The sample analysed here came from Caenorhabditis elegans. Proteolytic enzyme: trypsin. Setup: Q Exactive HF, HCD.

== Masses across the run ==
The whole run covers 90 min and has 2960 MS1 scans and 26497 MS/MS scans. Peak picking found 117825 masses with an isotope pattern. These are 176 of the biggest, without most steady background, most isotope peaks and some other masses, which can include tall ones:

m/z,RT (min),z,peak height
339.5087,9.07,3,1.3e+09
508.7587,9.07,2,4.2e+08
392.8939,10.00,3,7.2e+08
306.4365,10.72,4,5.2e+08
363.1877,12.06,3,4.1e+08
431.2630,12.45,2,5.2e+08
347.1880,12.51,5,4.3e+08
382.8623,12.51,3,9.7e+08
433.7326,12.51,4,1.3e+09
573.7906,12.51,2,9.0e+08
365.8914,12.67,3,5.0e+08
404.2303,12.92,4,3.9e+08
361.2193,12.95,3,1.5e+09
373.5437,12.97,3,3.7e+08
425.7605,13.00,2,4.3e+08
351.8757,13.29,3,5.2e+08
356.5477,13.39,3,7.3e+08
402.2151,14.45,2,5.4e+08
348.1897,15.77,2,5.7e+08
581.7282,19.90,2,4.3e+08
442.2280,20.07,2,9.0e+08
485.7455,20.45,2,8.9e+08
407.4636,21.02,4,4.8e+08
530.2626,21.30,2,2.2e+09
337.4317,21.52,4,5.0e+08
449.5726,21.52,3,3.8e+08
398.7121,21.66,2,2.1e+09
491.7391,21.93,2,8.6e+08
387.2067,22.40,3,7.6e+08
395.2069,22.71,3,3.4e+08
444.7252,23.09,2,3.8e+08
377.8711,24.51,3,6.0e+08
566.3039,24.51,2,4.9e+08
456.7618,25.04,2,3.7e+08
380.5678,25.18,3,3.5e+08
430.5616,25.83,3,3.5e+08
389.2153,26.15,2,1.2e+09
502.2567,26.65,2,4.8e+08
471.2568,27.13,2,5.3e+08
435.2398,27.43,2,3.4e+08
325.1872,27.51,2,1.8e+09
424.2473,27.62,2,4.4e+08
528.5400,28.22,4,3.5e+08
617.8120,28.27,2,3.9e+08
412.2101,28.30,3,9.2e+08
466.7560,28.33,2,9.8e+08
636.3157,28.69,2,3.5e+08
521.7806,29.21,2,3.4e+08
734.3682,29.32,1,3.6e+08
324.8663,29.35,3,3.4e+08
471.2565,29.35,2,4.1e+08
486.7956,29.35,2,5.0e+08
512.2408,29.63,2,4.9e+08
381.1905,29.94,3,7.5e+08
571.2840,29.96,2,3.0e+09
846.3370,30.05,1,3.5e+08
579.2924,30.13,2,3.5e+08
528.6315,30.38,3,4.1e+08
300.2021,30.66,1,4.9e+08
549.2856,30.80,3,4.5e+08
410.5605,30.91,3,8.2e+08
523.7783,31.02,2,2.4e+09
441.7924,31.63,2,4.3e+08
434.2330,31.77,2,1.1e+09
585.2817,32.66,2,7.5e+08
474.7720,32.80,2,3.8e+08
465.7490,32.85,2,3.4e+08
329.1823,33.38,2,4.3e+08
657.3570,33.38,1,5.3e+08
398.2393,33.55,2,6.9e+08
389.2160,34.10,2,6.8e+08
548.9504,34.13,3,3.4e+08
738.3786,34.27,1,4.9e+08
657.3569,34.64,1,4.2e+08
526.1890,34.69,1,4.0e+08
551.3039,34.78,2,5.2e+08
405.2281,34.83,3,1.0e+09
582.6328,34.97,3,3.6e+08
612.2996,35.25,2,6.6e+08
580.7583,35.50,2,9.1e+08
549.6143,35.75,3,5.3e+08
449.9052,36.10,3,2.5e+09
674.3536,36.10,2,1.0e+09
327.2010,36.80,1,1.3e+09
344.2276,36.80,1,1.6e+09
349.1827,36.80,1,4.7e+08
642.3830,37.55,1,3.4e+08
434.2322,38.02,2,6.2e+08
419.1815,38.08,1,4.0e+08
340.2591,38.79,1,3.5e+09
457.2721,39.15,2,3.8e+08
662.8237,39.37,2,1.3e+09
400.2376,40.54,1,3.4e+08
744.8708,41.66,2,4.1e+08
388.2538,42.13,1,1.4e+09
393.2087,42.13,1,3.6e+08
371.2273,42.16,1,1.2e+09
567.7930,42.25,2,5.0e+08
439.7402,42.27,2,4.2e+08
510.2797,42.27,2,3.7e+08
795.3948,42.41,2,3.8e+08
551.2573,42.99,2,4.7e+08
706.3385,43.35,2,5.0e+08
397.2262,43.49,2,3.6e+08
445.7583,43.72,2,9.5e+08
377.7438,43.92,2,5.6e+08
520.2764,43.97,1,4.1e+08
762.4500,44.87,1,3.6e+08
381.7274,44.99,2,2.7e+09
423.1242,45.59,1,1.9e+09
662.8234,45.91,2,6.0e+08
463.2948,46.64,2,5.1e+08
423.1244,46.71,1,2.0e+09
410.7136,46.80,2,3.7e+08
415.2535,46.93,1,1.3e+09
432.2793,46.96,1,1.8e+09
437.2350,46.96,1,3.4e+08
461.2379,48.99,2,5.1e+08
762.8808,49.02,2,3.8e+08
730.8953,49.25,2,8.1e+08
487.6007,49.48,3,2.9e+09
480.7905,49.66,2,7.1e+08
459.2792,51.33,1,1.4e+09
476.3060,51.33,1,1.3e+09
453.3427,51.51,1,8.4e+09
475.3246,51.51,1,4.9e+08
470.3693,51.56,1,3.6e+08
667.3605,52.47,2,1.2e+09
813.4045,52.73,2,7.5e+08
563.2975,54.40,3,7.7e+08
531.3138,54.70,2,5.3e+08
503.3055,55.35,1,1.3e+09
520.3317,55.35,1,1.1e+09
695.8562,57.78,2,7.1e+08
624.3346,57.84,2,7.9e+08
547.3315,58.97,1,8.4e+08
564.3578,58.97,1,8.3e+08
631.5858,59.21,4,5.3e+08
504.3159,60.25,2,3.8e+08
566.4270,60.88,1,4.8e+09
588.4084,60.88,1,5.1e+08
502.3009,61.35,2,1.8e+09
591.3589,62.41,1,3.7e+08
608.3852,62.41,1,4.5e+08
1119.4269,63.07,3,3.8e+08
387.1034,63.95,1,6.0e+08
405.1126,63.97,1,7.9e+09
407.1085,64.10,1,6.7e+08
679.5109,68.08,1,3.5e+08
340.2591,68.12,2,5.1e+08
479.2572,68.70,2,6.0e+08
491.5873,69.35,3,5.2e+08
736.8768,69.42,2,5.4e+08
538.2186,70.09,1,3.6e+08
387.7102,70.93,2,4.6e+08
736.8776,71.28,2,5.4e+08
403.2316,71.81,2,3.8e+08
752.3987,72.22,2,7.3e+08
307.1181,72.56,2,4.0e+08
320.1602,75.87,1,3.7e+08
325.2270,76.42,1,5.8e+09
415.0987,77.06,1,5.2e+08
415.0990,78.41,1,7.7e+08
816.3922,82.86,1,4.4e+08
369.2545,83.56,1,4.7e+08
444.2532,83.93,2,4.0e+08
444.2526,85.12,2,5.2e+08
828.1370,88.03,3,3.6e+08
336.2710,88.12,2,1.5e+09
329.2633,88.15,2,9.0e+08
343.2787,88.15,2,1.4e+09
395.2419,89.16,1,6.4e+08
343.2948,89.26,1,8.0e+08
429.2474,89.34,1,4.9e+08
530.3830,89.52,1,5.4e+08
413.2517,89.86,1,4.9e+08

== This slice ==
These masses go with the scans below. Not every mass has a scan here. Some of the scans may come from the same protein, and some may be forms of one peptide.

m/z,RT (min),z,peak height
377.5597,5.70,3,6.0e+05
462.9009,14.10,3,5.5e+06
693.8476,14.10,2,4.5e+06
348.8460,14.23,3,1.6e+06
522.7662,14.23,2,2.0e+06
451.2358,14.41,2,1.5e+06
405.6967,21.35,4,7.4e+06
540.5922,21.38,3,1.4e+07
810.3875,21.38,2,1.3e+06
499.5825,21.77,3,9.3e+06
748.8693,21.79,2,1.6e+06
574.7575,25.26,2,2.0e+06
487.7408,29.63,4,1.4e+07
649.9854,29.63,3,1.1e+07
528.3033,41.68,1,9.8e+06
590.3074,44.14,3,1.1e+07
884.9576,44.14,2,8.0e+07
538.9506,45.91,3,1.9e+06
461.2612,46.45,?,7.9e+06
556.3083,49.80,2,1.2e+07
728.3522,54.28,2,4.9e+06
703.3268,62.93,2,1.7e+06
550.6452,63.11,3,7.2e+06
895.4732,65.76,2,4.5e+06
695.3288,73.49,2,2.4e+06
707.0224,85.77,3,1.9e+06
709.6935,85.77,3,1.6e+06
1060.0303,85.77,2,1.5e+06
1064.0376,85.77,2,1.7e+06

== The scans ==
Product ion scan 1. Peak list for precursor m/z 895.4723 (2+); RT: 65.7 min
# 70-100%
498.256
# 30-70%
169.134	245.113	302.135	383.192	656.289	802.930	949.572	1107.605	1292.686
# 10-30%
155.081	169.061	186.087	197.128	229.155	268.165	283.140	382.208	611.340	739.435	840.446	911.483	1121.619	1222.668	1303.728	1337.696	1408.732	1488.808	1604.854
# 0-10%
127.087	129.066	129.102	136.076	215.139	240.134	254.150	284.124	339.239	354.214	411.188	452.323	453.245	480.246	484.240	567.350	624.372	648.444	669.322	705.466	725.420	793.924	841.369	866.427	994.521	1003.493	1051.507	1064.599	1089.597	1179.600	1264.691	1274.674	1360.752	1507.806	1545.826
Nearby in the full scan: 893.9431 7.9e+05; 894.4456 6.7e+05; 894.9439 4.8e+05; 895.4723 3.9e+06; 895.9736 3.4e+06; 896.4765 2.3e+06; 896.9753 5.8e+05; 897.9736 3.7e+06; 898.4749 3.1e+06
Labelled peaks:
y2+ +PE	245.113
y3+ +G	302.135
y5+ +PV	498.256
y6+ +I	611.340
y7+ +K	739.435
y9+ +PI	949.572
y10+ +D	1064.599
y11+ +G	1121.619
y12+ +T	1222.668
y13+ +D	1337.696
y14+ +A	1408.732
y15+ +V	1507.806
y16+ +P	1604.854
y16++	802.930
b2+ +GQ	186.087
b3+ +P	283.140
b4+ +V	382.208
b5+ +A	453.245
b7+ +DT	669.322
b9+ +GD	841.369
b11+ +PI	1051.507
b12+ +K	1179.600
b13+ +I	1292.686
b15+ +PV	1488.808
b16+ +G	1545.826
y3-H2O+	284.124
y4-H2O+	383.192
y5-H2O+	480.246
y16-H2O++	793.924
b2-NH3+	169.061
b13-H2O+	1274.674
a4+	354.214
a13+	1264.691
internal-GP-CO	127.087
internal-GP	155.081
internal-PV-CO	169.134
internal-PV	197.128
internal-PVG	254.150
internal-PVA	268.165
internal-PIK	339.239
internal-PIKI	452.323
internal-PVADT	484.240
internal-PIKIPV	648.444
Possible sequences:
1) GQPVADTGDPIKIPVGPE | 0.99
Source protein: ATP synthase subunit beta, mitochondrial (atp-2, P46561)

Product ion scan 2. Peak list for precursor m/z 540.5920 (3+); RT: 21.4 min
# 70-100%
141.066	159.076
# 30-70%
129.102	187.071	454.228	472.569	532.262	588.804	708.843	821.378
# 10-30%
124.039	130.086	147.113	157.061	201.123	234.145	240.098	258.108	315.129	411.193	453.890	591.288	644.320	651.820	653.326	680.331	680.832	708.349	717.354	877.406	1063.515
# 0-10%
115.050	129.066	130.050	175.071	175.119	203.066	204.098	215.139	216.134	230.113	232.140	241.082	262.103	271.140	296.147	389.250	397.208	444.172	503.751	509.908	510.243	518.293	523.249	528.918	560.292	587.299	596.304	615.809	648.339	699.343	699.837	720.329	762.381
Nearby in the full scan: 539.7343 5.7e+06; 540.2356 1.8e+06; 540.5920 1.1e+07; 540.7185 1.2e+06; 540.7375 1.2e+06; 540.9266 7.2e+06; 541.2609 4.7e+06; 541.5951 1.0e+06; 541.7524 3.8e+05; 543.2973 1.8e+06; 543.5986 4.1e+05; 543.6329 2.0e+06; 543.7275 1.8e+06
Labelled peaks:
y1+ +K	147.113
y2+ +S	234.145
y3+ +Y	397.208
y4+ +G	454.228
y5+ +H	591.288
y5++	296.147
y6+ +E	720.329
y7+ +T	821.378
y7++	411.193
y8+ +K[GG]	1063.515
y8++	532.262
y9++ +L	588.804
y10++ +E	653.326
y11++ +Q	717.354
b2+ +GE	187.071
b3+ +Q	315.129
b4+ +E	444.172
y1-H2O+	129.102
y1-NH3+	130.086
y2-H2O+	216.134
y10-H2O++	644.320
y11-H2O++	708.349
y11-NH3++	708.843
a2+	159.076
internal-EQ-CO	230.113
internal-EQ-H2O	240.098
internal-EQ	258.108
Possible sequences:
1) GEQELK[GG]TEHGYSK | 0.99
Source protein: Heat shock protein Hsp-16.1/Hsp-16.11 (hsp-16.1, P34696)

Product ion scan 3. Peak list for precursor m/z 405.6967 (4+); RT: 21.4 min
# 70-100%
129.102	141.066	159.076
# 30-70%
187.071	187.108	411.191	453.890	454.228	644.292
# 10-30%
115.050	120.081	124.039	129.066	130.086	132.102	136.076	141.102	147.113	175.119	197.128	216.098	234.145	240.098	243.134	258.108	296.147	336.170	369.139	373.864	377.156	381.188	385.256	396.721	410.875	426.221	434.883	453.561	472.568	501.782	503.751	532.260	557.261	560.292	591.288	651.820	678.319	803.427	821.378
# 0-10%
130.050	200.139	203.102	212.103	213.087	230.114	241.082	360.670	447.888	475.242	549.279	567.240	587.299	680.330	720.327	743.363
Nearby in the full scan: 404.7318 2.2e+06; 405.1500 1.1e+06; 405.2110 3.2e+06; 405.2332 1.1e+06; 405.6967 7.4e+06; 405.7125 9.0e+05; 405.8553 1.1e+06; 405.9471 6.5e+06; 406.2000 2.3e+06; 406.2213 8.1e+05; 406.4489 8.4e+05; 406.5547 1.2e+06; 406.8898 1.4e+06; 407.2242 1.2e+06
Same neutral mass as scan 2, in a different charge state and at about the same time. Shared peaks include scan 2's y2+, y4+, y5+, y5++, y6+, y7+, y7++ and y8++.
Labelled peaks:
y1+ +K	147.113
y2+ +S	234.145
y4+ +GY	454.228
y5+ +H	591.288
y5++	296.147
y6+ +E	720.327
y6++	360.670
y7+ +T	821.378
y7++	411.191
y8++ +K[GG]	532.260
b2+ +GE	187.071
b5+ +QEL	557.261
y1-H2O+	129.102
y1-NH3+	130.086
a2+	159.076
imm Y	136.076
Possible sequences:
1) GEQELK[GG]TEHGYSK | 0.99
Source protein: Heat shock protein Hsp-16.1/Hsp-16.11 (hsp-16.1, P34696)

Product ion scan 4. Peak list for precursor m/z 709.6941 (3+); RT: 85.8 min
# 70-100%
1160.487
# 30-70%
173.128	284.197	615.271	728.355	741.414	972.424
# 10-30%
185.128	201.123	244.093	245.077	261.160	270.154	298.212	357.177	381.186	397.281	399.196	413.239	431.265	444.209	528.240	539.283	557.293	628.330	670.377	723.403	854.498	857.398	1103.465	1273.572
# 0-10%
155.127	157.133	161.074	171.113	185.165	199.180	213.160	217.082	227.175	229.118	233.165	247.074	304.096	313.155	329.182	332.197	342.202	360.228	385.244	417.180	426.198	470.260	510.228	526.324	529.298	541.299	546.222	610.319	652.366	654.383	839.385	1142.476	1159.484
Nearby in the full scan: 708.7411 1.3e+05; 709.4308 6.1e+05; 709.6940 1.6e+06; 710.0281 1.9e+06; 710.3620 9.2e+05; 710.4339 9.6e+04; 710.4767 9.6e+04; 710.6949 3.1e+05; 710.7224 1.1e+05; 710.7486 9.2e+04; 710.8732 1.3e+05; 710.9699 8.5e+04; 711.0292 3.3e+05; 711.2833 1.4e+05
Labelled peaks:
y1+ +K[Label:13C(6)15N(2)]	155.127
y2+ +D	270.154
y3+ +E	399.196
y4+ +E	528.240
y5+ +S	615.271
y6+ +L	728.355
y7+ +E	857.398
y8+ +D	972.424
y9+ +M	1103.465
y10+ +G	1160.487
y11+ +L	1273.572
b2+ +SL	201.123
b3+ +Q	329.182
b4+ +D	444.209
b5+ +I	557.293
b6+ +I	670.377
b7+ +A	741.414
b8+ +I	854.498
y3-H2O+	381.186
y4-H2O+	510.228
y7-H2O+	839.385
y10-H2O+	1142.476
b4-H2O+	426.198
b5-H2O+	539.283
b6-H2O+	652.366
b7-H2O+	723.403
a2+	173.128
a5+	529.298
internal-IA-CO	157.133
internal-LG	171.113
internal-IA	185.128
internal-II-CO	199.180
internal-SE	217.082
internal-II	227.175
internal-DI	229.118
internal-QD	244.093
internal-DE	245.077
internal-MD	247.074
internal-ILG	284.197
internal-IIA	298.212
internal-GMD	304.096
internal-DII	342.202
internal-LQD	357.177
internal-DIIA	413.239
internal-LGMD	417.180
internal-LQDI	470.260
Possible sequences:
1) SLQDIIAILGMDELSEEDK[Label:13C(6)15N(2)] | 0.99
Source protein: ATP synthase subunit beta, mitochondrial (atp-2, P46561)

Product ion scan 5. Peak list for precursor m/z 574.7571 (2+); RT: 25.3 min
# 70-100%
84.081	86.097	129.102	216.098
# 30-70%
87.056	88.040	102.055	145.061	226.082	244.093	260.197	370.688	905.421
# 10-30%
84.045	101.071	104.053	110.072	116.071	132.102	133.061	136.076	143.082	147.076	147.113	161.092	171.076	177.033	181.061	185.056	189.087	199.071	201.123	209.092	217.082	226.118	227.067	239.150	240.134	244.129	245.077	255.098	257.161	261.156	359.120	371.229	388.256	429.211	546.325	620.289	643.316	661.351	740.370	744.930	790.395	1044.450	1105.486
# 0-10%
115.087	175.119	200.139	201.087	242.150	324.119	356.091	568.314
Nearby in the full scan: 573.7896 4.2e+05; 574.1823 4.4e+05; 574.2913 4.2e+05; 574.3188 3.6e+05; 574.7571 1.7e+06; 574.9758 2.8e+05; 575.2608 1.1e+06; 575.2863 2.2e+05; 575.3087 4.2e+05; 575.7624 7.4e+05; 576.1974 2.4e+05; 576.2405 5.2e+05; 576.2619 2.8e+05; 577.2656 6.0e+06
Labelled peaks:
y1+ +L	132.102
y2+ +K	260.197
y3+ +Q	388.256
y5+ +SA	546.325
y6+ +D	661.351
y7+ +E	790.395
y8+ +D	905.421
b2+ +NE	244.093
b3+ +D	359.120
y3-NH3+	371.229
b2-H2O+	226.082
b2-NH3+	227.067
a1+	87.056
a2+	216.098
imm E-H2O	84.045
imm K-NH3	84.081
imm L/I	86.097
imm D	88.040
imm Q	101.071
imm E	102.055
Possible sequences:
1) NEDEDSAQKL | 0.99
Source protein: Large ribosomal subunit protein eL31 (rpl-31, Q9U332)

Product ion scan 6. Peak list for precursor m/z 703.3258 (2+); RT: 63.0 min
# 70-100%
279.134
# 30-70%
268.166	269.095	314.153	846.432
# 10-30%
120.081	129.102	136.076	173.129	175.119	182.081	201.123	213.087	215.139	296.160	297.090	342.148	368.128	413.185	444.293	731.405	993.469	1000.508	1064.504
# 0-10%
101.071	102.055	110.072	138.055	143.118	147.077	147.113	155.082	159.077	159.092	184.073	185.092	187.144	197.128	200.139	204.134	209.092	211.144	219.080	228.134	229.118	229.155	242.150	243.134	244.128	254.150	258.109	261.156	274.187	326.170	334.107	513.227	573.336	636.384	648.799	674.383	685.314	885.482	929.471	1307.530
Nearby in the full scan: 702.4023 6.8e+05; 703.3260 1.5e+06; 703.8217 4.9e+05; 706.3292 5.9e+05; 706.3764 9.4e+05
Labelled peaks:
y1+ +R	175.119
y2+ +V	274.187
y4+ +GL	444.293
y5+ +E	573.336
y6+ +T	674.383
y7+ +G	731.405
y8+ +D	846.432
y9+ +M[Oxidation]	993.469
y10+ +A	1064.504
b2+ +C[Nethylmaleimide]I	342.148
b3+ +A	413.185
y9-CH4SO+	929.471
y10-CH4SO+	1000.508
a2+	314.153
internal-AM[Oxidation]D	334.107
imm E	102.055
Possible sequences:
1) C[Nethylmaleimide]IAM[Oxidation]DGTEGLVR | 0.99
Source protein: ATP synthase subunit beta, mitochondrial (atp-2, P46561)

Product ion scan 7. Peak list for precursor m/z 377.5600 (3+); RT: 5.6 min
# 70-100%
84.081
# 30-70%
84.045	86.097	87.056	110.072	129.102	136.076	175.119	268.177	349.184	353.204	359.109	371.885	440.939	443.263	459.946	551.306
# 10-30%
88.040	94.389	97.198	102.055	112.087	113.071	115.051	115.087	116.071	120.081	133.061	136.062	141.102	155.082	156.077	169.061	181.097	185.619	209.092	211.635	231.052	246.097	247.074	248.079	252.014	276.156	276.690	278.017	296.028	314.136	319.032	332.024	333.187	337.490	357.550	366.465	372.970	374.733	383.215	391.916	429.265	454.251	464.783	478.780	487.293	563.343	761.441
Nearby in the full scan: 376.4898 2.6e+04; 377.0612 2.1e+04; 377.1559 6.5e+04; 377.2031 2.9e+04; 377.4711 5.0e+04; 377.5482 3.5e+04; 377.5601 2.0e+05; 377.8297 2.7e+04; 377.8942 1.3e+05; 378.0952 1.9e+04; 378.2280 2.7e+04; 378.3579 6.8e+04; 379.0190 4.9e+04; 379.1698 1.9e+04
Labelled peaks:
y1+ +R	175.119
y3+ +HA	383.215
y4+ +A	454.251
y5+ +P	551.306
y5++	276.156
y7+ +PL	761.441
b3++ +GRR	185.619
b7++	374.733
b8++ +H	443.263
b9++ +A	478.780
b3-NH3+	353.204
b5-NH3+	563.343
prec-NH3+++	371.885
imm L/I	86.097
imm H	110.072
imm R-NH3	112.087
Possible sequences:
1) GRRPLPAHAR | 0.90
Source protein: Basement membrane proteoglycan (unc-52, Q06561)

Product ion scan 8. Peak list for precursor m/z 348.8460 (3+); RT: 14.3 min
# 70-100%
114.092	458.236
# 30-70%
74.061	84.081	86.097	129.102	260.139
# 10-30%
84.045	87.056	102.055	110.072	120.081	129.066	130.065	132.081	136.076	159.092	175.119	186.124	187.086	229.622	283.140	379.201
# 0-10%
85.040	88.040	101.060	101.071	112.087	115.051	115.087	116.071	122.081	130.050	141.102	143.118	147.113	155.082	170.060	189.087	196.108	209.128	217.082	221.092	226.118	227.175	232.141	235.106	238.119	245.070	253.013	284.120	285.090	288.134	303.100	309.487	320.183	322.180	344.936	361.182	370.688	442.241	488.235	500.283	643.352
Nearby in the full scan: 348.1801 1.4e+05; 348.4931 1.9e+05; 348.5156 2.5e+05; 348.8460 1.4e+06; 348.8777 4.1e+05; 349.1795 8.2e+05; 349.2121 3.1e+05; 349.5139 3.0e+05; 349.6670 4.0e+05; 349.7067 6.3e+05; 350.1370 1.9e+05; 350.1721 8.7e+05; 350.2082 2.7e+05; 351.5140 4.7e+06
Labelled peaks:
y1+ +R	175.119
y3+ +GE	361.182
y4+ +P	458.236
y4++	229.622
y6+ +GK	643.352
y6++	322.180
y7++ +N	379.201
b2+ +TW	288.134
y7-NH3++	370.688
a1+	74.061
a2+	260.139
imm E-H2O	84.045
imm K-NH3	84.081
imm N	87.056
imm E	102.055
imm R-NH3	112.087
imm W	159.092
Possible sequences:
1) TWNGKPGER | 0.98
Source protein: Basement membrane proteoglycan (unc-52, Q06561)

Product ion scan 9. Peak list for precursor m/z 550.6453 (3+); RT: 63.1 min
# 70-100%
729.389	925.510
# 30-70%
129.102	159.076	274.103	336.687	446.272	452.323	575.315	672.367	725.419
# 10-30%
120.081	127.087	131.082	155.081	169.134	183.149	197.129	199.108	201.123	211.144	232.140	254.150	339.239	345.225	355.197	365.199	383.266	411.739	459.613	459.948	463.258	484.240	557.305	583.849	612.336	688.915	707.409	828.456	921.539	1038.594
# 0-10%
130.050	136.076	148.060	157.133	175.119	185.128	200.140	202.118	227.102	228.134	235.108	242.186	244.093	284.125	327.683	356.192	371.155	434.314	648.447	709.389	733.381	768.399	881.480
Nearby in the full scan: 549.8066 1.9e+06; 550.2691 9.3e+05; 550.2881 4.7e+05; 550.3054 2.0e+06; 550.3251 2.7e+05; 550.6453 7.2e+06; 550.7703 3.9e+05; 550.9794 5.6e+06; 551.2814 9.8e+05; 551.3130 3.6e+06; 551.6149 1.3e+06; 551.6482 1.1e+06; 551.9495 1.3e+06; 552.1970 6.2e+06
Labelled peaks:
y1+ +R	175.119
y2+ +G	232.140
y3+ +L	345.225
y4+ +T	446.272
y5+ +E	575.315
y6+ +P	672.367
y6++	336.687
y7+ +G	729.389
y7++	365.199
y8+ +V	828.456
y9+ +P	925.510
y9++	463.258
y10+ +I	1038.594
y11++ +K	583.849
y13++ +PI	688.915
y13+++	459.613
b2+ +TG	159.076
b3+ +D	274.103
b4+ +P	371.155
b5+ +I	484.240
b6+ +K	612.336
b7+ +I	725.419
b8++ +P	411.739
b9+ +V	921.539
y5-H2O+	557.305
y6-H2O++	327.683
y7-H2O++	356.192
b7-H2O+	707.409
a2+	131.082
internal-GP-CO	127.087
internal-GP	155.081
internal-PV-CO	169.134
internal-PI-CO	183.149
internal-PV	197.129
internal-PE-CO	199.108
internal-PI	211.144
internal-PE	227.102
internal-IK	242.186
internal-PVG	254.150
internal-GPE	284.125
internal-PIK	339.239
internal-PIKI	452.323
internal-PIKIPV	648.447
y13+++ 13C	459.948
Possible sequences:
1) TGDPIKIPVGPETLGR | 0.99
Source protein: ATP synthase subunit beta, mitochondrial (atp-2, P46561)

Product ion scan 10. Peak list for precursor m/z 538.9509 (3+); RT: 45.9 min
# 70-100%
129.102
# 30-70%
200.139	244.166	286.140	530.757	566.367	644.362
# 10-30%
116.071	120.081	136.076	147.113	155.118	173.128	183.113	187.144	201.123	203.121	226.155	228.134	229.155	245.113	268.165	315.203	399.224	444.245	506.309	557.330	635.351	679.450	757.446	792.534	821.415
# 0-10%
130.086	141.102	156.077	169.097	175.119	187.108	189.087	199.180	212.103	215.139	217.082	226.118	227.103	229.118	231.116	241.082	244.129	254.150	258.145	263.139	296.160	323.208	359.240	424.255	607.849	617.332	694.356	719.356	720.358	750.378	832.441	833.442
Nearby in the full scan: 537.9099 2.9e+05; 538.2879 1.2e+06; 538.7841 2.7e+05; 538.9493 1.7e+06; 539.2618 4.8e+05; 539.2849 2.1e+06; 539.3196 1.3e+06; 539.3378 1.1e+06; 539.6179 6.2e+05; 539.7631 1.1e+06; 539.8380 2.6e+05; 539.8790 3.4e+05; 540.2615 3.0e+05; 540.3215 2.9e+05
Labelled peaks:
y1+ +K	147.113
y2+ +P	244.166
y3+ +A	315.203
y4+ +E	444.245
y5+ +I	557.330
y6+ +S	644.362
y7+ +L	757.446
y12++	694.356
b2+ +NL	228.134
y1-H2O+	129.102
y1-NH3+	130.086
y2-H2O+	226.155
a2+	200.139
Possible sequences:
1) NLSEDGK[GG]LSIEAPK | 0.99
Source protein: Heat shock protein Hsp-16.1/Hsp-16.11 (hsp-16.1, P34696) (or a close relative)

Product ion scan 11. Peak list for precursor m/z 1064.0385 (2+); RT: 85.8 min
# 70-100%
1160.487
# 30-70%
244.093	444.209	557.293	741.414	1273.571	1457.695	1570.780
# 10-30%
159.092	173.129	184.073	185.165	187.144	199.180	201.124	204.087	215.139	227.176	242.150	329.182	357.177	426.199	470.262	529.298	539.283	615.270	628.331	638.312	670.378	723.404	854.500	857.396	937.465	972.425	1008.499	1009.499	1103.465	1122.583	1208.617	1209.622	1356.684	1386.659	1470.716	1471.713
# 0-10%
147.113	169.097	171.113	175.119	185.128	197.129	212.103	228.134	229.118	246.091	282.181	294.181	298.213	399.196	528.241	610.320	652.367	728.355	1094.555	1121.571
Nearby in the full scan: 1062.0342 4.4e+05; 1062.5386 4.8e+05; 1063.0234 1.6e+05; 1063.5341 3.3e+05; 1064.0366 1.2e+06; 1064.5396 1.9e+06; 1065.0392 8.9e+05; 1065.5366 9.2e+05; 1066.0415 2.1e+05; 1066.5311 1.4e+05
The same neutral mass as scan 4, at another charge and at about the same time. The peaks in common include scan 4's y4+, y5+, y6+, y7+, y8+, y9+, y10+ and y11+.
Labelled peaks:
y3+ +EDK[Label:13C(6)15N(2)]	399.196
y4+ +E	528.241
y5+ +S	615.270
y6+ +L	728.355
y7+ +E	857.396
y8+ +D	972.425
y9+ +M	1103.465
y10+ +G	1160.487
y11+ +L	1273.571
y12+ +I	1386.659
y13+ +A	1457.695
y14+ +I	1570.780
b2+ +SL	201.124
b3+ +Q	329.182
b4+ +D	444.209
b5+ +I	557.293
b6+ +I	670.378
b7+ +A	741.414
b8+ +I	854.500
b4-H2O+	426.199
b5-H2O+	539.283
b6-H2O+	652.367
b7-H2O+	723.404
a2+	173.129
a5+	529.298
internal-LG	171.113
internal-IA	185.128
internal-II-CO	199.180
internal-II	227.176
internal-DI	229.118
internal-LQ	242.150
internal-QD	244.093
internal-IIA	298.213
internal-LQD	357.177
internal-LQDI	470.262
Possible sequences:
1) SLQDIIAILGMDELSEEDK[Label:13C(6)15N(2)] | 0.99
Source protein: ATP synthase subunit beta, mitochondrial (atp-2, P46561)

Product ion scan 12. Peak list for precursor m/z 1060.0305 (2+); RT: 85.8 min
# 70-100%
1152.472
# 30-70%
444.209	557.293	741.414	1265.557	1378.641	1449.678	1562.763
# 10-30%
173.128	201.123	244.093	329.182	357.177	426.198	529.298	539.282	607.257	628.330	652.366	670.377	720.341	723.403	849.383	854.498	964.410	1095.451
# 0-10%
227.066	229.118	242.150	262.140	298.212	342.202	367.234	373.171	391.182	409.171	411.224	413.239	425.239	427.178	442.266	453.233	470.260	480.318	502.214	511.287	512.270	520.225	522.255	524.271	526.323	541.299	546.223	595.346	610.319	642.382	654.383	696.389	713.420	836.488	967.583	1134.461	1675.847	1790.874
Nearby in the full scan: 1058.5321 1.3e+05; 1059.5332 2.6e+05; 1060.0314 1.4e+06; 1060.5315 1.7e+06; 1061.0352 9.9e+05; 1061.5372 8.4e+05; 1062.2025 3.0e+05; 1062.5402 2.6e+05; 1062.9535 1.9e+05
Relative to scan 4, this peptide measures about 8.01 Da lighter. Shared peaks include scan 4's b2+, b3+, b4+, b5+, b6+, b7+ and b8+. Shifted by that mass: that scan's y2+ to 262.140, y3+ to 391.182, y4+ to 520.225, y5+ to 607.257, y6+ to 720.341.
Labelled peaks:
y2+ +DK	262.140
y3+ +E	391.182
y4+ +E	520.225
y5+ +S	607.257
y6+ +L	720.341
y7+ +E	849.383
y8+ +D	964.410
y9+ +M	1095.451
y10+ +G	1152.472
y11+ +L	1265.557
y12+ +I	1378.641
y13+ +A	1449.678
y14+ +I	1562.763
y15+ +I	1675.847
y16+ +D	1790.874
b2+ +SL	201.123
b3+ +Q	329.182
b4+ +D	444.209
b5+ +I	557.293
b6+ +I	670.377
b7+ +A	741.414
b8+ +I	854.498
b9+ +L	967.583
y3-H2O+	373.171
y4-H2O+	502.214
y10-H2O+	1134.461
b4-H2O+	426.198
b4-NH3+	427.178
b5-H2O+	539.282
b6-H2O+	652.366
b7-H2O+	723.403
b8-H2O+	836.488
a2+	173.128
a5+	529.298
a6+	642.382
a7+	713.420
internal-DI	229.118
internal-LQ	242.150
internal-QD	244.093
internal-IIA	298.212
internal-DII	342.202
internal-LQD	357.177
internal-DIIA	413.239
internal-LQDI	470.260
Possible sequences:
1) SLQDIIAILGMDELSEEDK | 0.99
Source protein: ATP synthase subunit beta, mitochondrial (atp-2, P46561)

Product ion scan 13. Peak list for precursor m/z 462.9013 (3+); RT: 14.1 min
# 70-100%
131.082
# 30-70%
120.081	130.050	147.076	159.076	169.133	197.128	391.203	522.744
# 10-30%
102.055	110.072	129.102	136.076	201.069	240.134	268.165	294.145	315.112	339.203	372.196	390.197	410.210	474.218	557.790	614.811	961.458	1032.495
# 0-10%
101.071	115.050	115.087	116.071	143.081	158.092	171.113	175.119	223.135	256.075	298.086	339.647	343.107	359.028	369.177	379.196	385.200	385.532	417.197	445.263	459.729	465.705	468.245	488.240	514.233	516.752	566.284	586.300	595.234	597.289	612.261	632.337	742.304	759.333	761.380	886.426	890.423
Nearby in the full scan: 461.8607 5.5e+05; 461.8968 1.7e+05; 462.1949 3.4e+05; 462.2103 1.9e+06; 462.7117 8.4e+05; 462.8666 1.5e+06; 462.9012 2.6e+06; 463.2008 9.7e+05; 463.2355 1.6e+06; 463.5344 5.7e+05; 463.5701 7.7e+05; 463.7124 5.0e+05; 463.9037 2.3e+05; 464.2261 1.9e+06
Labelled peaks:
y1+ +Q	147.076
y3+ +KD	390.197
y4+ +K[GG]	632.337
y5+ +E	761.380
y6+ +E	890.423
y7+ +A	961.458
y8+ +A	1032.495
y8++	516.752
y9++ +V	566.284
y10++ +P	614.811
y10+++	410.210
b2+ +SA	159.076
y1-NH3+	130.050
a2+	131.082
internal-APV	268.165
internal-APVA	339.203
internal-PVAAE	468.245
internal-PVAAEE	597.289
imm Q	101.071
imm E	102.055
Possible sequences:
1) SAPVAAEEK[GG]KDQ | 0.85
2) SAPVAAEEKK[GG]DQ | 0.10
The peaks do not settle the modification site.
Source protein: Reticulon-like protein (ret-1, G5EDI2)

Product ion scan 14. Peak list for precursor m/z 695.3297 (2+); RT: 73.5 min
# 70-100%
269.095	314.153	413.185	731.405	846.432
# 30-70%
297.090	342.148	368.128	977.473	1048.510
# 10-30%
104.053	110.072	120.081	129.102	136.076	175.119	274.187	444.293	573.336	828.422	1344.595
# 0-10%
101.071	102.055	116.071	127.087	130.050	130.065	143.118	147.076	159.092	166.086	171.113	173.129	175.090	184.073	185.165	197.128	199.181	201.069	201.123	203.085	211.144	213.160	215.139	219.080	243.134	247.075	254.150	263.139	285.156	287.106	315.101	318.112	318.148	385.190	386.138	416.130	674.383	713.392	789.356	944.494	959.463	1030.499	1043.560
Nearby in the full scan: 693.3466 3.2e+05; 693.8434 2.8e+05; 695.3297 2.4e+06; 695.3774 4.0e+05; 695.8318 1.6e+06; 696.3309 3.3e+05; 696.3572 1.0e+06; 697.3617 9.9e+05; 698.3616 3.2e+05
Relative to scan 6, this peptide measures about 15.99 Da lighter. The peaks in common include that scan's b3+, y1+, y2+, y4+, y5+, y6+, y7+ and y8+. Moved by the same mass: scan 6's y9+ to 977.473, y10+ to 1048.510.
Labelled peaks:
y1+ +R	175.119
y2+ +V	274.187
y4+ +GL	444.293
y5+ +E	573.336
y6+ +T	674.383
y7+ +G	731.405
y8+ +D	846.432
y9+ +M	977.473
y10+ +A	1048.510
b2+ +C[Nethylmaleimide]I	342.148
b3+ +A	413.185
y7-H2O+	713.392
y8-H2O+	828.422
y9-H2O+	959.463
y10-H2O+	1030.499
a1+	201.069
a2+	314.153
a3+	385.190
internal-GL-CO	143.118
internal-GL	171.113
internal-AM-CO	175.090
internal-LV-CO	185.165
internal-AM	203.085
internal-LV	213.160
internal-MD-CO	219.080
internal-MD	247.075
internal-AMD	318.112
imm E	102.055
imm M	104.053
Possible sequences:
1) C[Nethylmaleimide]IAMDGTEGLVR | 0.99
Source protein: ATP synthase subunit beta, mitochondrial (atp-2, P46561)

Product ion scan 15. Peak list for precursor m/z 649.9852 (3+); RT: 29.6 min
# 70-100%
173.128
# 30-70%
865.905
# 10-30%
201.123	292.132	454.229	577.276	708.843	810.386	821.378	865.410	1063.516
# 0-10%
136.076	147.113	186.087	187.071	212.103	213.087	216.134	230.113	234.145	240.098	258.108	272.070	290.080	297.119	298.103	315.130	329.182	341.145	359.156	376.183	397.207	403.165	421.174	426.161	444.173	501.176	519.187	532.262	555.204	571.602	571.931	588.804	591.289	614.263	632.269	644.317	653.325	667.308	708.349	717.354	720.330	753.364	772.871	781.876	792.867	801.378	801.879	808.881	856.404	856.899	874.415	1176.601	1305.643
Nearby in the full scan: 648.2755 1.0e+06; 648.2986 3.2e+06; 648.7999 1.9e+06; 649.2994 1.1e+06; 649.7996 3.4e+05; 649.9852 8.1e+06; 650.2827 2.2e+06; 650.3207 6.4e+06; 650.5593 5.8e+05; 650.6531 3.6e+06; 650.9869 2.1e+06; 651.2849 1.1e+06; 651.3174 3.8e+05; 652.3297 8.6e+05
Against scan 3, the neutral mass is about 328.18 Da heavier. Recurring here: that scan's y1+, y2+, y4+, y5+, y6+, y7+ and y8++.
Labelled peaks:
y1+ +K	147.113
y2+ +S	234.145
y3+ +Y	397.207
y4+ +G	454.229
y5+ +H	591.289
y6+ +E	720.330
y7+ +T	821.378
y8+ +K[GG]	1063.516
y8++	532.262
y9+ +L	1176.601
y9++	588.804
y10+ +E	1305.643
y10++	653.325
y11++ +Q	717.354
y12++ +E	781.876
y13++ +G	810.386
y14++ +Q	874.415
b2+ +SI	201.123
b3+ +Q	329.182
y2-H2O+	216.134
y11-H2O++	708.349
y11-NH3++	708.843
y12-H2O++	772.871
y13-H2O++	801.378
y13-NH3++	801.879
y14-H2O++	865.410
y14-NH3++	865.905
a2+	173.128
internal-QG	186.087
internal-GE	187.071
internal-EQ-CO	230.113
internal-EQ-H2O	240.098
internal-EQ	258.108
internal-QGE-H2O	297.119
internal-QGE	315.130
internal-GEQE	444.173
imm Y	136.076
Possible sequences:
1) SIQGEQELK[GG]TEHGYSK | 0.99
Source protein: Heat shock protein Hsp-16.1/Hsp-16.11 (hsp-16.1, P34696)

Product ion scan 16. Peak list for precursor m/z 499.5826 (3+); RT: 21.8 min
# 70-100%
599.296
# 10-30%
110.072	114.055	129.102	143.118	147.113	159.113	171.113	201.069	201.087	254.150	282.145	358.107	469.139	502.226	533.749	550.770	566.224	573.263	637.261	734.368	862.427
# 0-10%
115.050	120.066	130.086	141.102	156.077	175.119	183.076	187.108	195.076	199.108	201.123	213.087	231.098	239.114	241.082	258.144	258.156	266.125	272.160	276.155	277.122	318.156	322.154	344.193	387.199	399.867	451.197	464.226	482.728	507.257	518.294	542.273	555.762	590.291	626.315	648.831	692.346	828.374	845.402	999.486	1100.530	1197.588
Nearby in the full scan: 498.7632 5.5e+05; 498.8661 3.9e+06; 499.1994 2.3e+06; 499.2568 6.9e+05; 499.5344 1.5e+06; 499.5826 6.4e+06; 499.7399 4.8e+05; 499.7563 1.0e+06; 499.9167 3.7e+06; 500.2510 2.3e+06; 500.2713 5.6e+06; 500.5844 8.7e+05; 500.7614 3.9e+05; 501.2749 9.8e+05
Labelled peaks:
y1+ +K	147.113
y2+ +E	276.155
y3+ +K[GG]	518.294
y5+ +SE	734.368
y6+ +Q	862.427
y7+ +H	999.486
y8+ +T	1100.530
y8++	550.770
y9+ +P	1197.588
y9++	599.296
y9+++	399.867
y10++ +V	648.831
y11++ +S	692.346
b1+ +[Acetyl]-A	114.055
b2+ +S	201.087
y1-H2O+	129.102
y1-NH3+	130.086
y2-H2O+	258.144
y6-NH3+	845.402
y9-H2O++	590.291
b2-H2O+	183.076
b3-H2O+	282.145
a3+	272.160
internal-SV-CO	159.113
internal-PT-CO	171.113
internal-SV	187.108
internal-PT	199.108
internal-TH	239.114
internal-HQ	266.125
internal-PTHQ	464.226
imm H	110.072
Possible sequences:
1) [Acetyl]-ASVPTHQSEK[GG]EK | 0.99
Source protein: Transitional endoplasmic reticulum ATPase homolog 1 (cdc-48.1, P54811)

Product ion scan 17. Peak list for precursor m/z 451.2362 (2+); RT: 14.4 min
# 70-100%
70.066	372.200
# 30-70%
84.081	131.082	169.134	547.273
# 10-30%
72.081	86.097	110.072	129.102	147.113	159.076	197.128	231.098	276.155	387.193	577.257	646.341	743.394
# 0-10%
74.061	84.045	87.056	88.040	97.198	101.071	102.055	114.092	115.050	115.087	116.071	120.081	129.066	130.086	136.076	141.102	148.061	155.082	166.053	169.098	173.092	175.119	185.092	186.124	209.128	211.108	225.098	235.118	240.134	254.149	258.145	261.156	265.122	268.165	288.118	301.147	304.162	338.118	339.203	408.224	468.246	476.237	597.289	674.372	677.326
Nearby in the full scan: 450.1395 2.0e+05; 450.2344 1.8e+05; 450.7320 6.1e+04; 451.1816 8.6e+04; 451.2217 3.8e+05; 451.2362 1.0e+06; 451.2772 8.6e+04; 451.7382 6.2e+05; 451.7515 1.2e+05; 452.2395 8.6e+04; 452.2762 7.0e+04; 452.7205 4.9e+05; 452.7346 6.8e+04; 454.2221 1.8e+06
Compared with scan 13, the neutral mass is about 485.22 Da lighter. The peaks in common include scan 13's b2+. Moved by the same mass, divided by the ion's charge: that scan's y4+ to 147.113 (y1+ here), y5+ to 276.155 (y2+ here), y7+ to 476.237 (y4+ here), y8+ to 547.273 (y5+ here), y10++ to 372.200 (y7++ here).
Labelled peaks:
y1+ +K	147.113
y2+ +E	276.155
y4+ +AE	476.237
y5+ +A	547.273
y6+ +V	646.341
y7+ +P	743.394
y7++	372.200
b2+ +SA	159.076
y1-H2O+	129.102
y1-NH3+	130.086
y2-H2O+	258.145
b5-H2O+	408.224
a2+	131.082
internal-AP-CO	141.102
internal-AP	169.098
internal-PV-CO	169.134
internal-PV	197.128
internal-APV	268.165
internal-APVA	339.203
internal-PVAAE	468.246
internal-PVAAEE	597.289
imm P	70.066
imm V	72.081
imm E-H2O	84.045
imm K-NH3	84.081
imm E	102.055
Possible sequences:
1) SAPVAAEEK | 0.99
Source protein: Reticulon-like protein (ret-1, G5EDI2)

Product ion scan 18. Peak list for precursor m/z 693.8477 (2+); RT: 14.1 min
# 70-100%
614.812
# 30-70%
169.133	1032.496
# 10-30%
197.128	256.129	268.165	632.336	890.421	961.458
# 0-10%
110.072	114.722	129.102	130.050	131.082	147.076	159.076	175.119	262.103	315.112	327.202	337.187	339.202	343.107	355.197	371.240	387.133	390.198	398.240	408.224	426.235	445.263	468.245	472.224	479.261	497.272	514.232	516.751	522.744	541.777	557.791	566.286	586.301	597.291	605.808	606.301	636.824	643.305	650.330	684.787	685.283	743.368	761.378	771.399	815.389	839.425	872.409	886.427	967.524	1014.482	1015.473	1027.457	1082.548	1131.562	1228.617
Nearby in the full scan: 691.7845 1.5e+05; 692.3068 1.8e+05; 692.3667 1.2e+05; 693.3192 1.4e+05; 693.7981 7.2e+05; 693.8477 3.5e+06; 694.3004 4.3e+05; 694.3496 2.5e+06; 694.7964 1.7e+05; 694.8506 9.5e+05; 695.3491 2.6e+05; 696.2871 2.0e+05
Same neutral mass as scan 13, in a different charge state and at about the same time. The peaks in common include that scan's y4+, y5+, y6+, y7+, y8+, y8++, y9++ and y10++.
Labelled peaks:
y1+ +Q	147.076
y2+ +D	262.103
y3+ +K	390.198
y4+ +K[GG]	632.336
y5+ +E	761.378
y6+ +E	890.421
y7+ +A	961.458
y8+ +A	1032.496
y8++	516.751
y9+ +V	1131.562
y9++	566.286
y10+ +P	1228.617
y10++	614.812
y11++ +A	650.330
b2+ +SA	159.076
b3+ +P	256.129
b4+ +V	355.197
b5+ +A	426.235
b6+ +A	497.272
y1-NH3+	130.050
y5-H2O+	743.368
y6-H2O+	872.409
y7-H2O++	472.224
y8-H2O+	1014.482
y8-NH3+	1015.473
y10-H2O++	605.808
y10-NH3++	606.301
b4-H2O+	337.187
b5-H2O+	408.224
b6-H2O+	479.261
a2+	131.082
a4+	327.202
a5+	398.240
internal-PV-CO	169.133
internal-PV	197.128
internal-APV	268.165
internal-APVA	339.202
internal-K[GG]K	371.240
internal-PVAAE	468.245
internal-PVAAEE	597.291
Possible sequences:
1) SAPVAAEEK[GG]KDQ | 0.95
Source protein: Reticulon-like protein (ret-1, G5EDI2)

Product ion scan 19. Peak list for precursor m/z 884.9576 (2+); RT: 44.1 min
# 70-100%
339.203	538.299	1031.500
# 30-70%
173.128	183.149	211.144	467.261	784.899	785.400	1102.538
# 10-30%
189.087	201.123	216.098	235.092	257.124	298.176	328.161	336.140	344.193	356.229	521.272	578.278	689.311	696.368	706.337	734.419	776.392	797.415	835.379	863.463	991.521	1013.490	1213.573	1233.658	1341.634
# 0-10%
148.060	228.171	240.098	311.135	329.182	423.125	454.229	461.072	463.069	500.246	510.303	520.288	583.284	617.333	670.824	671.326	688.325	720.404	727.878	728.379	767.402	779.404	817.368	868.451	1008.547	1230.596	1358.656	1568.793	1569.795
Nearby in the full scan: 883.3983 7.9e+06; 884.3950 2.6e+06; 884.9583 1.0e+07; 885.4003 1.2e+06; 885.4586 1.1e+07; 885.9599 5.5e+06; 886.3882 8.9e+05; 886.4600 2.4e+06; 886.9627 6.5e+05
Labelled peaks:
y1+ +E	148.060
y2+ +S	235.092
y3+ +T	336.140
y4+ +K[GG]	578.278
y5+ +Q	706.337
y6+ +E	835.379
y8+ +PV	1031.500
y9+ +A	1102.538
y10+ +Q	1230.596
y11+ +Q	1358.656
y13+ +PI	1568.793
y13++	784.899
b2+ +SI	201.123
b3+ +P	298.176
y5-H2O+	688.325
y5-NH3+	689.311
y6-H2O+	817.368
y8-H2O+	1013.490
y10-NH3+	1213.573
y11-NH3+	1341.634
y11-H2O++	670.824
y13-NH3++	776.392
b7-H2O+	720.404
a2+	173.128
internal-IP-CO	183.149
internal-TS	189.087
internal-IP	211.144
internal-QQ	257.124
internal-QQA	328.161
internal-PIQ	339.203
internal-K[GG]T	344.193
internal-PVEQ	454.229
internal-PIQQ	467.261
internal-EQK[GG]	500.246
internal-PIQQA	538.299
internal-PVEQK[GG]	696.368
internal-PVEQK[GG]T	797.415
y11-H2O++ 13C	671.326
y13++ 13C	785.400
y13+ 13C	1569.795
Possible sequences:
1) SIPIQQAPVEQK[GG]TSE | 0.99
Source protein: Heat shock protein Hsp-16.1/Hsp-16.11 (hsp-16.1, P34696)

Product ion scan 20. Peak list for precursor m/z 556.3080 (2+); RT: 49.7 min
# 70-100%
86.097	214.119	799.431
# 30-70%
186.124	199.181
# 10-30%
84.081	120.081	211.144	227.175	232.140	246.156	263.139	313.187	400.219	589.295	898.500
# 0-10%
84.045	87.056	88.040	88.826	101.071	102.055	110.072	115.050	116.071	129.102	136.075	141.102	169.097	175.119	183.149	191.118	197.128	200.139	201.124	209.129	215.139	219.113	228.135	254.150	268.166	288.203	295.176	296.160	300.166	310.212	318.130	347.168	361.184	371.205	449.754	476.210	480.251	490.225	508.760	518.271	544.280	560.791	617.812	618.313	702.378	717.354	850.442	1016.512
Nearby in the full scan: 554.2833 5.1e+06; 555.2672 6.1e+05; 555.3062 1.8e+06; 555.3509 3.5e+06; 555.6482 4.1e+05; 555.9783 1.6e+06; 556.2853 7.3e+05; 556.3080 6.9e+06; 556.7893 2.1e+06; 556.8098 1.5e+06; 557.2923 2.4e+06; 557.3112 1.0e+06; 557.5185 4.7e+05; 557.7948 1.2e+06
Labelled peaks:
y1+ +R	175.119
y2+ +A	246.156
y3+ +D	361.184
y4+ +E	490.225
y5+ +V	589.295
y6+ +I	702.378
y7+ +P	799.431
y7++	400.219
y8+ +V	898.500
y8++	449.754
b2+ +NV	214.119
b3+ +V	313.187
b3-H2O+	295.176
b3-NH3+	296.160
a1+	87.056
a2+	186.124
internal-PI-CO	183.149
internal-VP	197.128
internal-PI	211.144
internal-VPI	310.212
imm E-H2O	84.045
imm L/I	86.097
imm D	88.040
imm E	102.055
Possible sequences:
1) NVVPIVEDAR | 0.99
Source protein: rRNA 2'-O-methyltransferase fibrillarin (fib-1, Q22053)

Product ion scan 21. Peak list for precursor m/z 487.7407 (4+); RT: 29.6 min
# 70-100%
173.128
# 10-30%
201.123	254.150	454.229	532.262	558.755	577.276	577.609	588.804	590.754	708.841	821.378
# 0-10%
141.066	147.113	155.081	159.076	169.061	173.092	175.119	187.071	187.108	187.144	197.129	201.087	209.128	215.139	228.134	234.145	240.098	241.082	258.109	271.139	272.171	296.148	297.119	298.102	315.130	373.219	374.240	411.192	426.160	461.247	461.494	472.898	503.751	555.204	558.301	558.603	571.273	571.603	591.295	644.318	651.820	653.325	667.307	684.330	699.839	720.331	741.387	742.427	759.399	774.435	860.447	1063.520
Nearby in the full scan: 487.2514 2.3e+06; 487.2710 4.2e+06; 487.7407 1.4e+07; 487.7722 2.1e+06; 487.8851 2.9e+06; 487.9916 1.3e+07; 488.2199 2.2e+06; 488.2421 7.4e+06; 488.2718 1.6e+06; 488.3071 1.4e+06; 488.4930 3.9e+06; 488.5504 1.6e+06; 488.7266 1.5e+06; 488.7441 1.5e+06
Same neutral mass as scan 15, at another charge and at about the same time. The peaks in common include scan 15's y2+, y4+, y6+, y7+, y8+, y8++, y9++ and y10++.
Labelled peaks:
y1+ +K	147.113
y2+ +S	234.145
y4+ +GY	454.229
y5++ +H	296.148
y6+ +E	720.331
y7+ +T	821.378
y7++	411.192
y8+ +K[GG]	1063.520
y8++	532.262
y9++ +L	588.804
y10++ +E	653.325
b2+ +SI	201.123
y10-H2O++	644.318
y11-NH3++	708.841
a2+	173.128
internal-GE-CO	159.076
internal-GE-H2O	169.061
internal-GE	187.071
internal-EQ-H2O	240.098
internal-EQ	258.109
internal-QGE-H2O	297.119
internal-QGE	315.130
Possible sequences:
1) SIQGEQELK[GG]TEHGYSK | 0.99
Source protein: Heat shock protein Hsp-16.1/Hsp-16.11 (hsp-16.1, P34696)

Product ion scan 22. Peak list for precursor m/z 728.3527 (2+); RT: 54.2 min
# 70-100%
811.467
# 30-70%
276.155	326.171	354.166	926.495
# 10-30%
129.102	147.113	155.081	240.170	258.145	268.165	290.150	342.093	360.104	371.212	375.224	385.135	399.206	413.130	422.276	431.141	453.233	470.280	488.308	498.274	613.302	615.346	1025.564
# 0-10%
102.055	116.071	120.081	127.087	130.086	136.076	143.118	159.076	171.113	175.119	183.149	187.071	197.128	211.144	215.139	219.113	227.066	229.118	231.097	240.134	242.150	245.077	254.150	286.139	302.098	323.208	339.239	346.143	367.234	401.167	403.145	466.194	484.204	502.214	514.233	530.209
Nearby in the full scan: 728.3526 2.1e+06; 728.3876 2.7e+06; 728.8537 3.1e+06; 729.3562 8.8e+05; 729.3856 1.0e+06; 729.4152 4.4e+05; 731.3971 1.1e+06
Labelled peaks:
y1+ +R	175.119
y5+	615.346
y7+ +PV	811.467
y8+ +D	926.495
y9+ +V	1025.564
b2+ +ED	245.077
b3+ +D	360.104
b4+ +A	431.141
b5+ +V	530.209
b2-H2O+	227.066
b3-H2O+	342.093
b4-H2O+	413.130
a1+	102.055
a4+	403.145
a5+	502.214
internal-DAV	286.139
internal-DDA	302.098
internal-VPE	326.171
internal-DDAV	401.167
Possible sequences:
1) EDDAVDPVPEITR | 0.99
Source protein: Transitional endoplasmic reticulum ATPase homolog 1 (cdc-48.1, P54811)

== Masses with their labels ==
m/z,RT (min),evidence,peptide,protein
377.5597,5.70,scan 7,GRRPLPAHAR,unc-52
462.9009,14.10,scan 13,SAPVAAEEK[GG]KDQ (site uncertain),ret-1
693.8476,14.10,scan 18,SAPVAAEEK[GG]KDQ,ret-1
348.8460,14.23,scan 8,TWNGKPGER,unc-52
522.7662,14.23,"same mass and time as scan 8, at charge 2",TWNGKPGER,unc-52
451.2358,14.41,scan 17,SAPVAAEEK,ret-1
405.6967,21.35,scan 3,GEQELK[GG]TEHGYSK,hsp-16.1
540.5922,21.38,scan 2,GEQELK[GG]TEHGYSK,hsp-16.1
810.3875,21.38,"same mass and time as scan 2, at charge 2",GEQELK[GG]TEHGYSK,hsp-16.1
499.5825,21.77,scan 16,[Acetyl]-ASVPTHQSEK[GG]EK,cdc-48.1
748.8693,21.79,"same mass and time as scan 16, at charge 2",[Acetyl]-ASVPTHQSEK[GG]EK,cdc-48.1
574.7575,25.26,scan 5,NEDEDSAQKL,rpl-31
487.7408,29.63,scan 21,SIQGEQELK[GG]TEHGYSK,hsp-16.1
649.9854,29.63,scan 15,SIQGEQELK[GG]TEHGYSK,hsp-16.1
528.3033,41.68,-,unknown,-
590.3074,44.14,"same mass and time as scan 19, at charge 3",SIPIQQAPVEQK[GG]TSE,hsp-16.1
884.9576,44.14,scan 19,SIPIQQAPVEQK[GG]TSE,hsp-16.1
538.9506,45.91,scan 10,NLSEDGK[GG]LSIEAPK,hsp-16.1 (or a close relative)
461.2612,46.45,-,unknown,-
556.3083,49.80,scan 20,NVVPIVEDAR,fib-1
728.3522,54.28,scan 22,EDDAVDPVPEITR,cdc-48.1
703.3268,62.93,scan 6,C[Nethylmaleimide]IAM[Oxidation]DGTEGLVR,atp-2
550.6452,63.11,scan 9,TGDPIKIPVGPETLGR,atp-2
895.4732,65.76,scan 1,GQPVADTGDPIKIPVGPE,atp-2
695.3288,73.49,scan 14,C[Nethylmaleimide]IAMDGTEGLVR,atp-2
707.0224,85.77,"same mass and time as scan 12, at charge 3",SLQDIIAILGMDELSEEDK,atp-2
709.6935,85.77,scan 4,SLQDIIAILGMDELSEEDK[Label:13C(6)15N(2)],atp-2
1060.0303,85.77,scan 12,SLQDIIAILGMDELSEEDK,atp-2
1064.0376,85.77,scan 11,SLQDIIAILGMDELSEEDK[Label:13C(6)15N(2)],atp-2

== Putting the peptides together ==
- Scans 1, 4, 6, 9, 11, 12 and 14: 4 peptides of ATP synthase subunit beta, mitochondrial (atp-2, P46561). These scans cover residues 119-152 and 442-460 of its 538 residues.
- Scans 2, 3, 10, 15, 19 and 21: 4 peptides of Heat shock protein Hsp-16.1/Hsp-16.11 (hsp-16.1, P34696). These scans cover residues 74-89, 110-123 and 131-145 of its 145 residues. 1 of the peptides could also come from a close relative.
- Scans 7 and 8: 2 peptides of Basement membrane proteoglycan (unc-52, Q06561). These scans cover residues 1543-1552 and 1894-1902 of its 3375 residues.
- Scans 13, 17 and 18: 2 peptides of Reticulon-like protein (ret-1, G5EDI2). These scans cover residues 3292-3303 of its 3303 residues.
- Scans 16 and 22: 2 peptides of Transitional endoplasmic reticulum ATPase homolog 1 (cdc-48.1, P54811). These scans cover residues 2-13 and 732-744 of its 809 residues.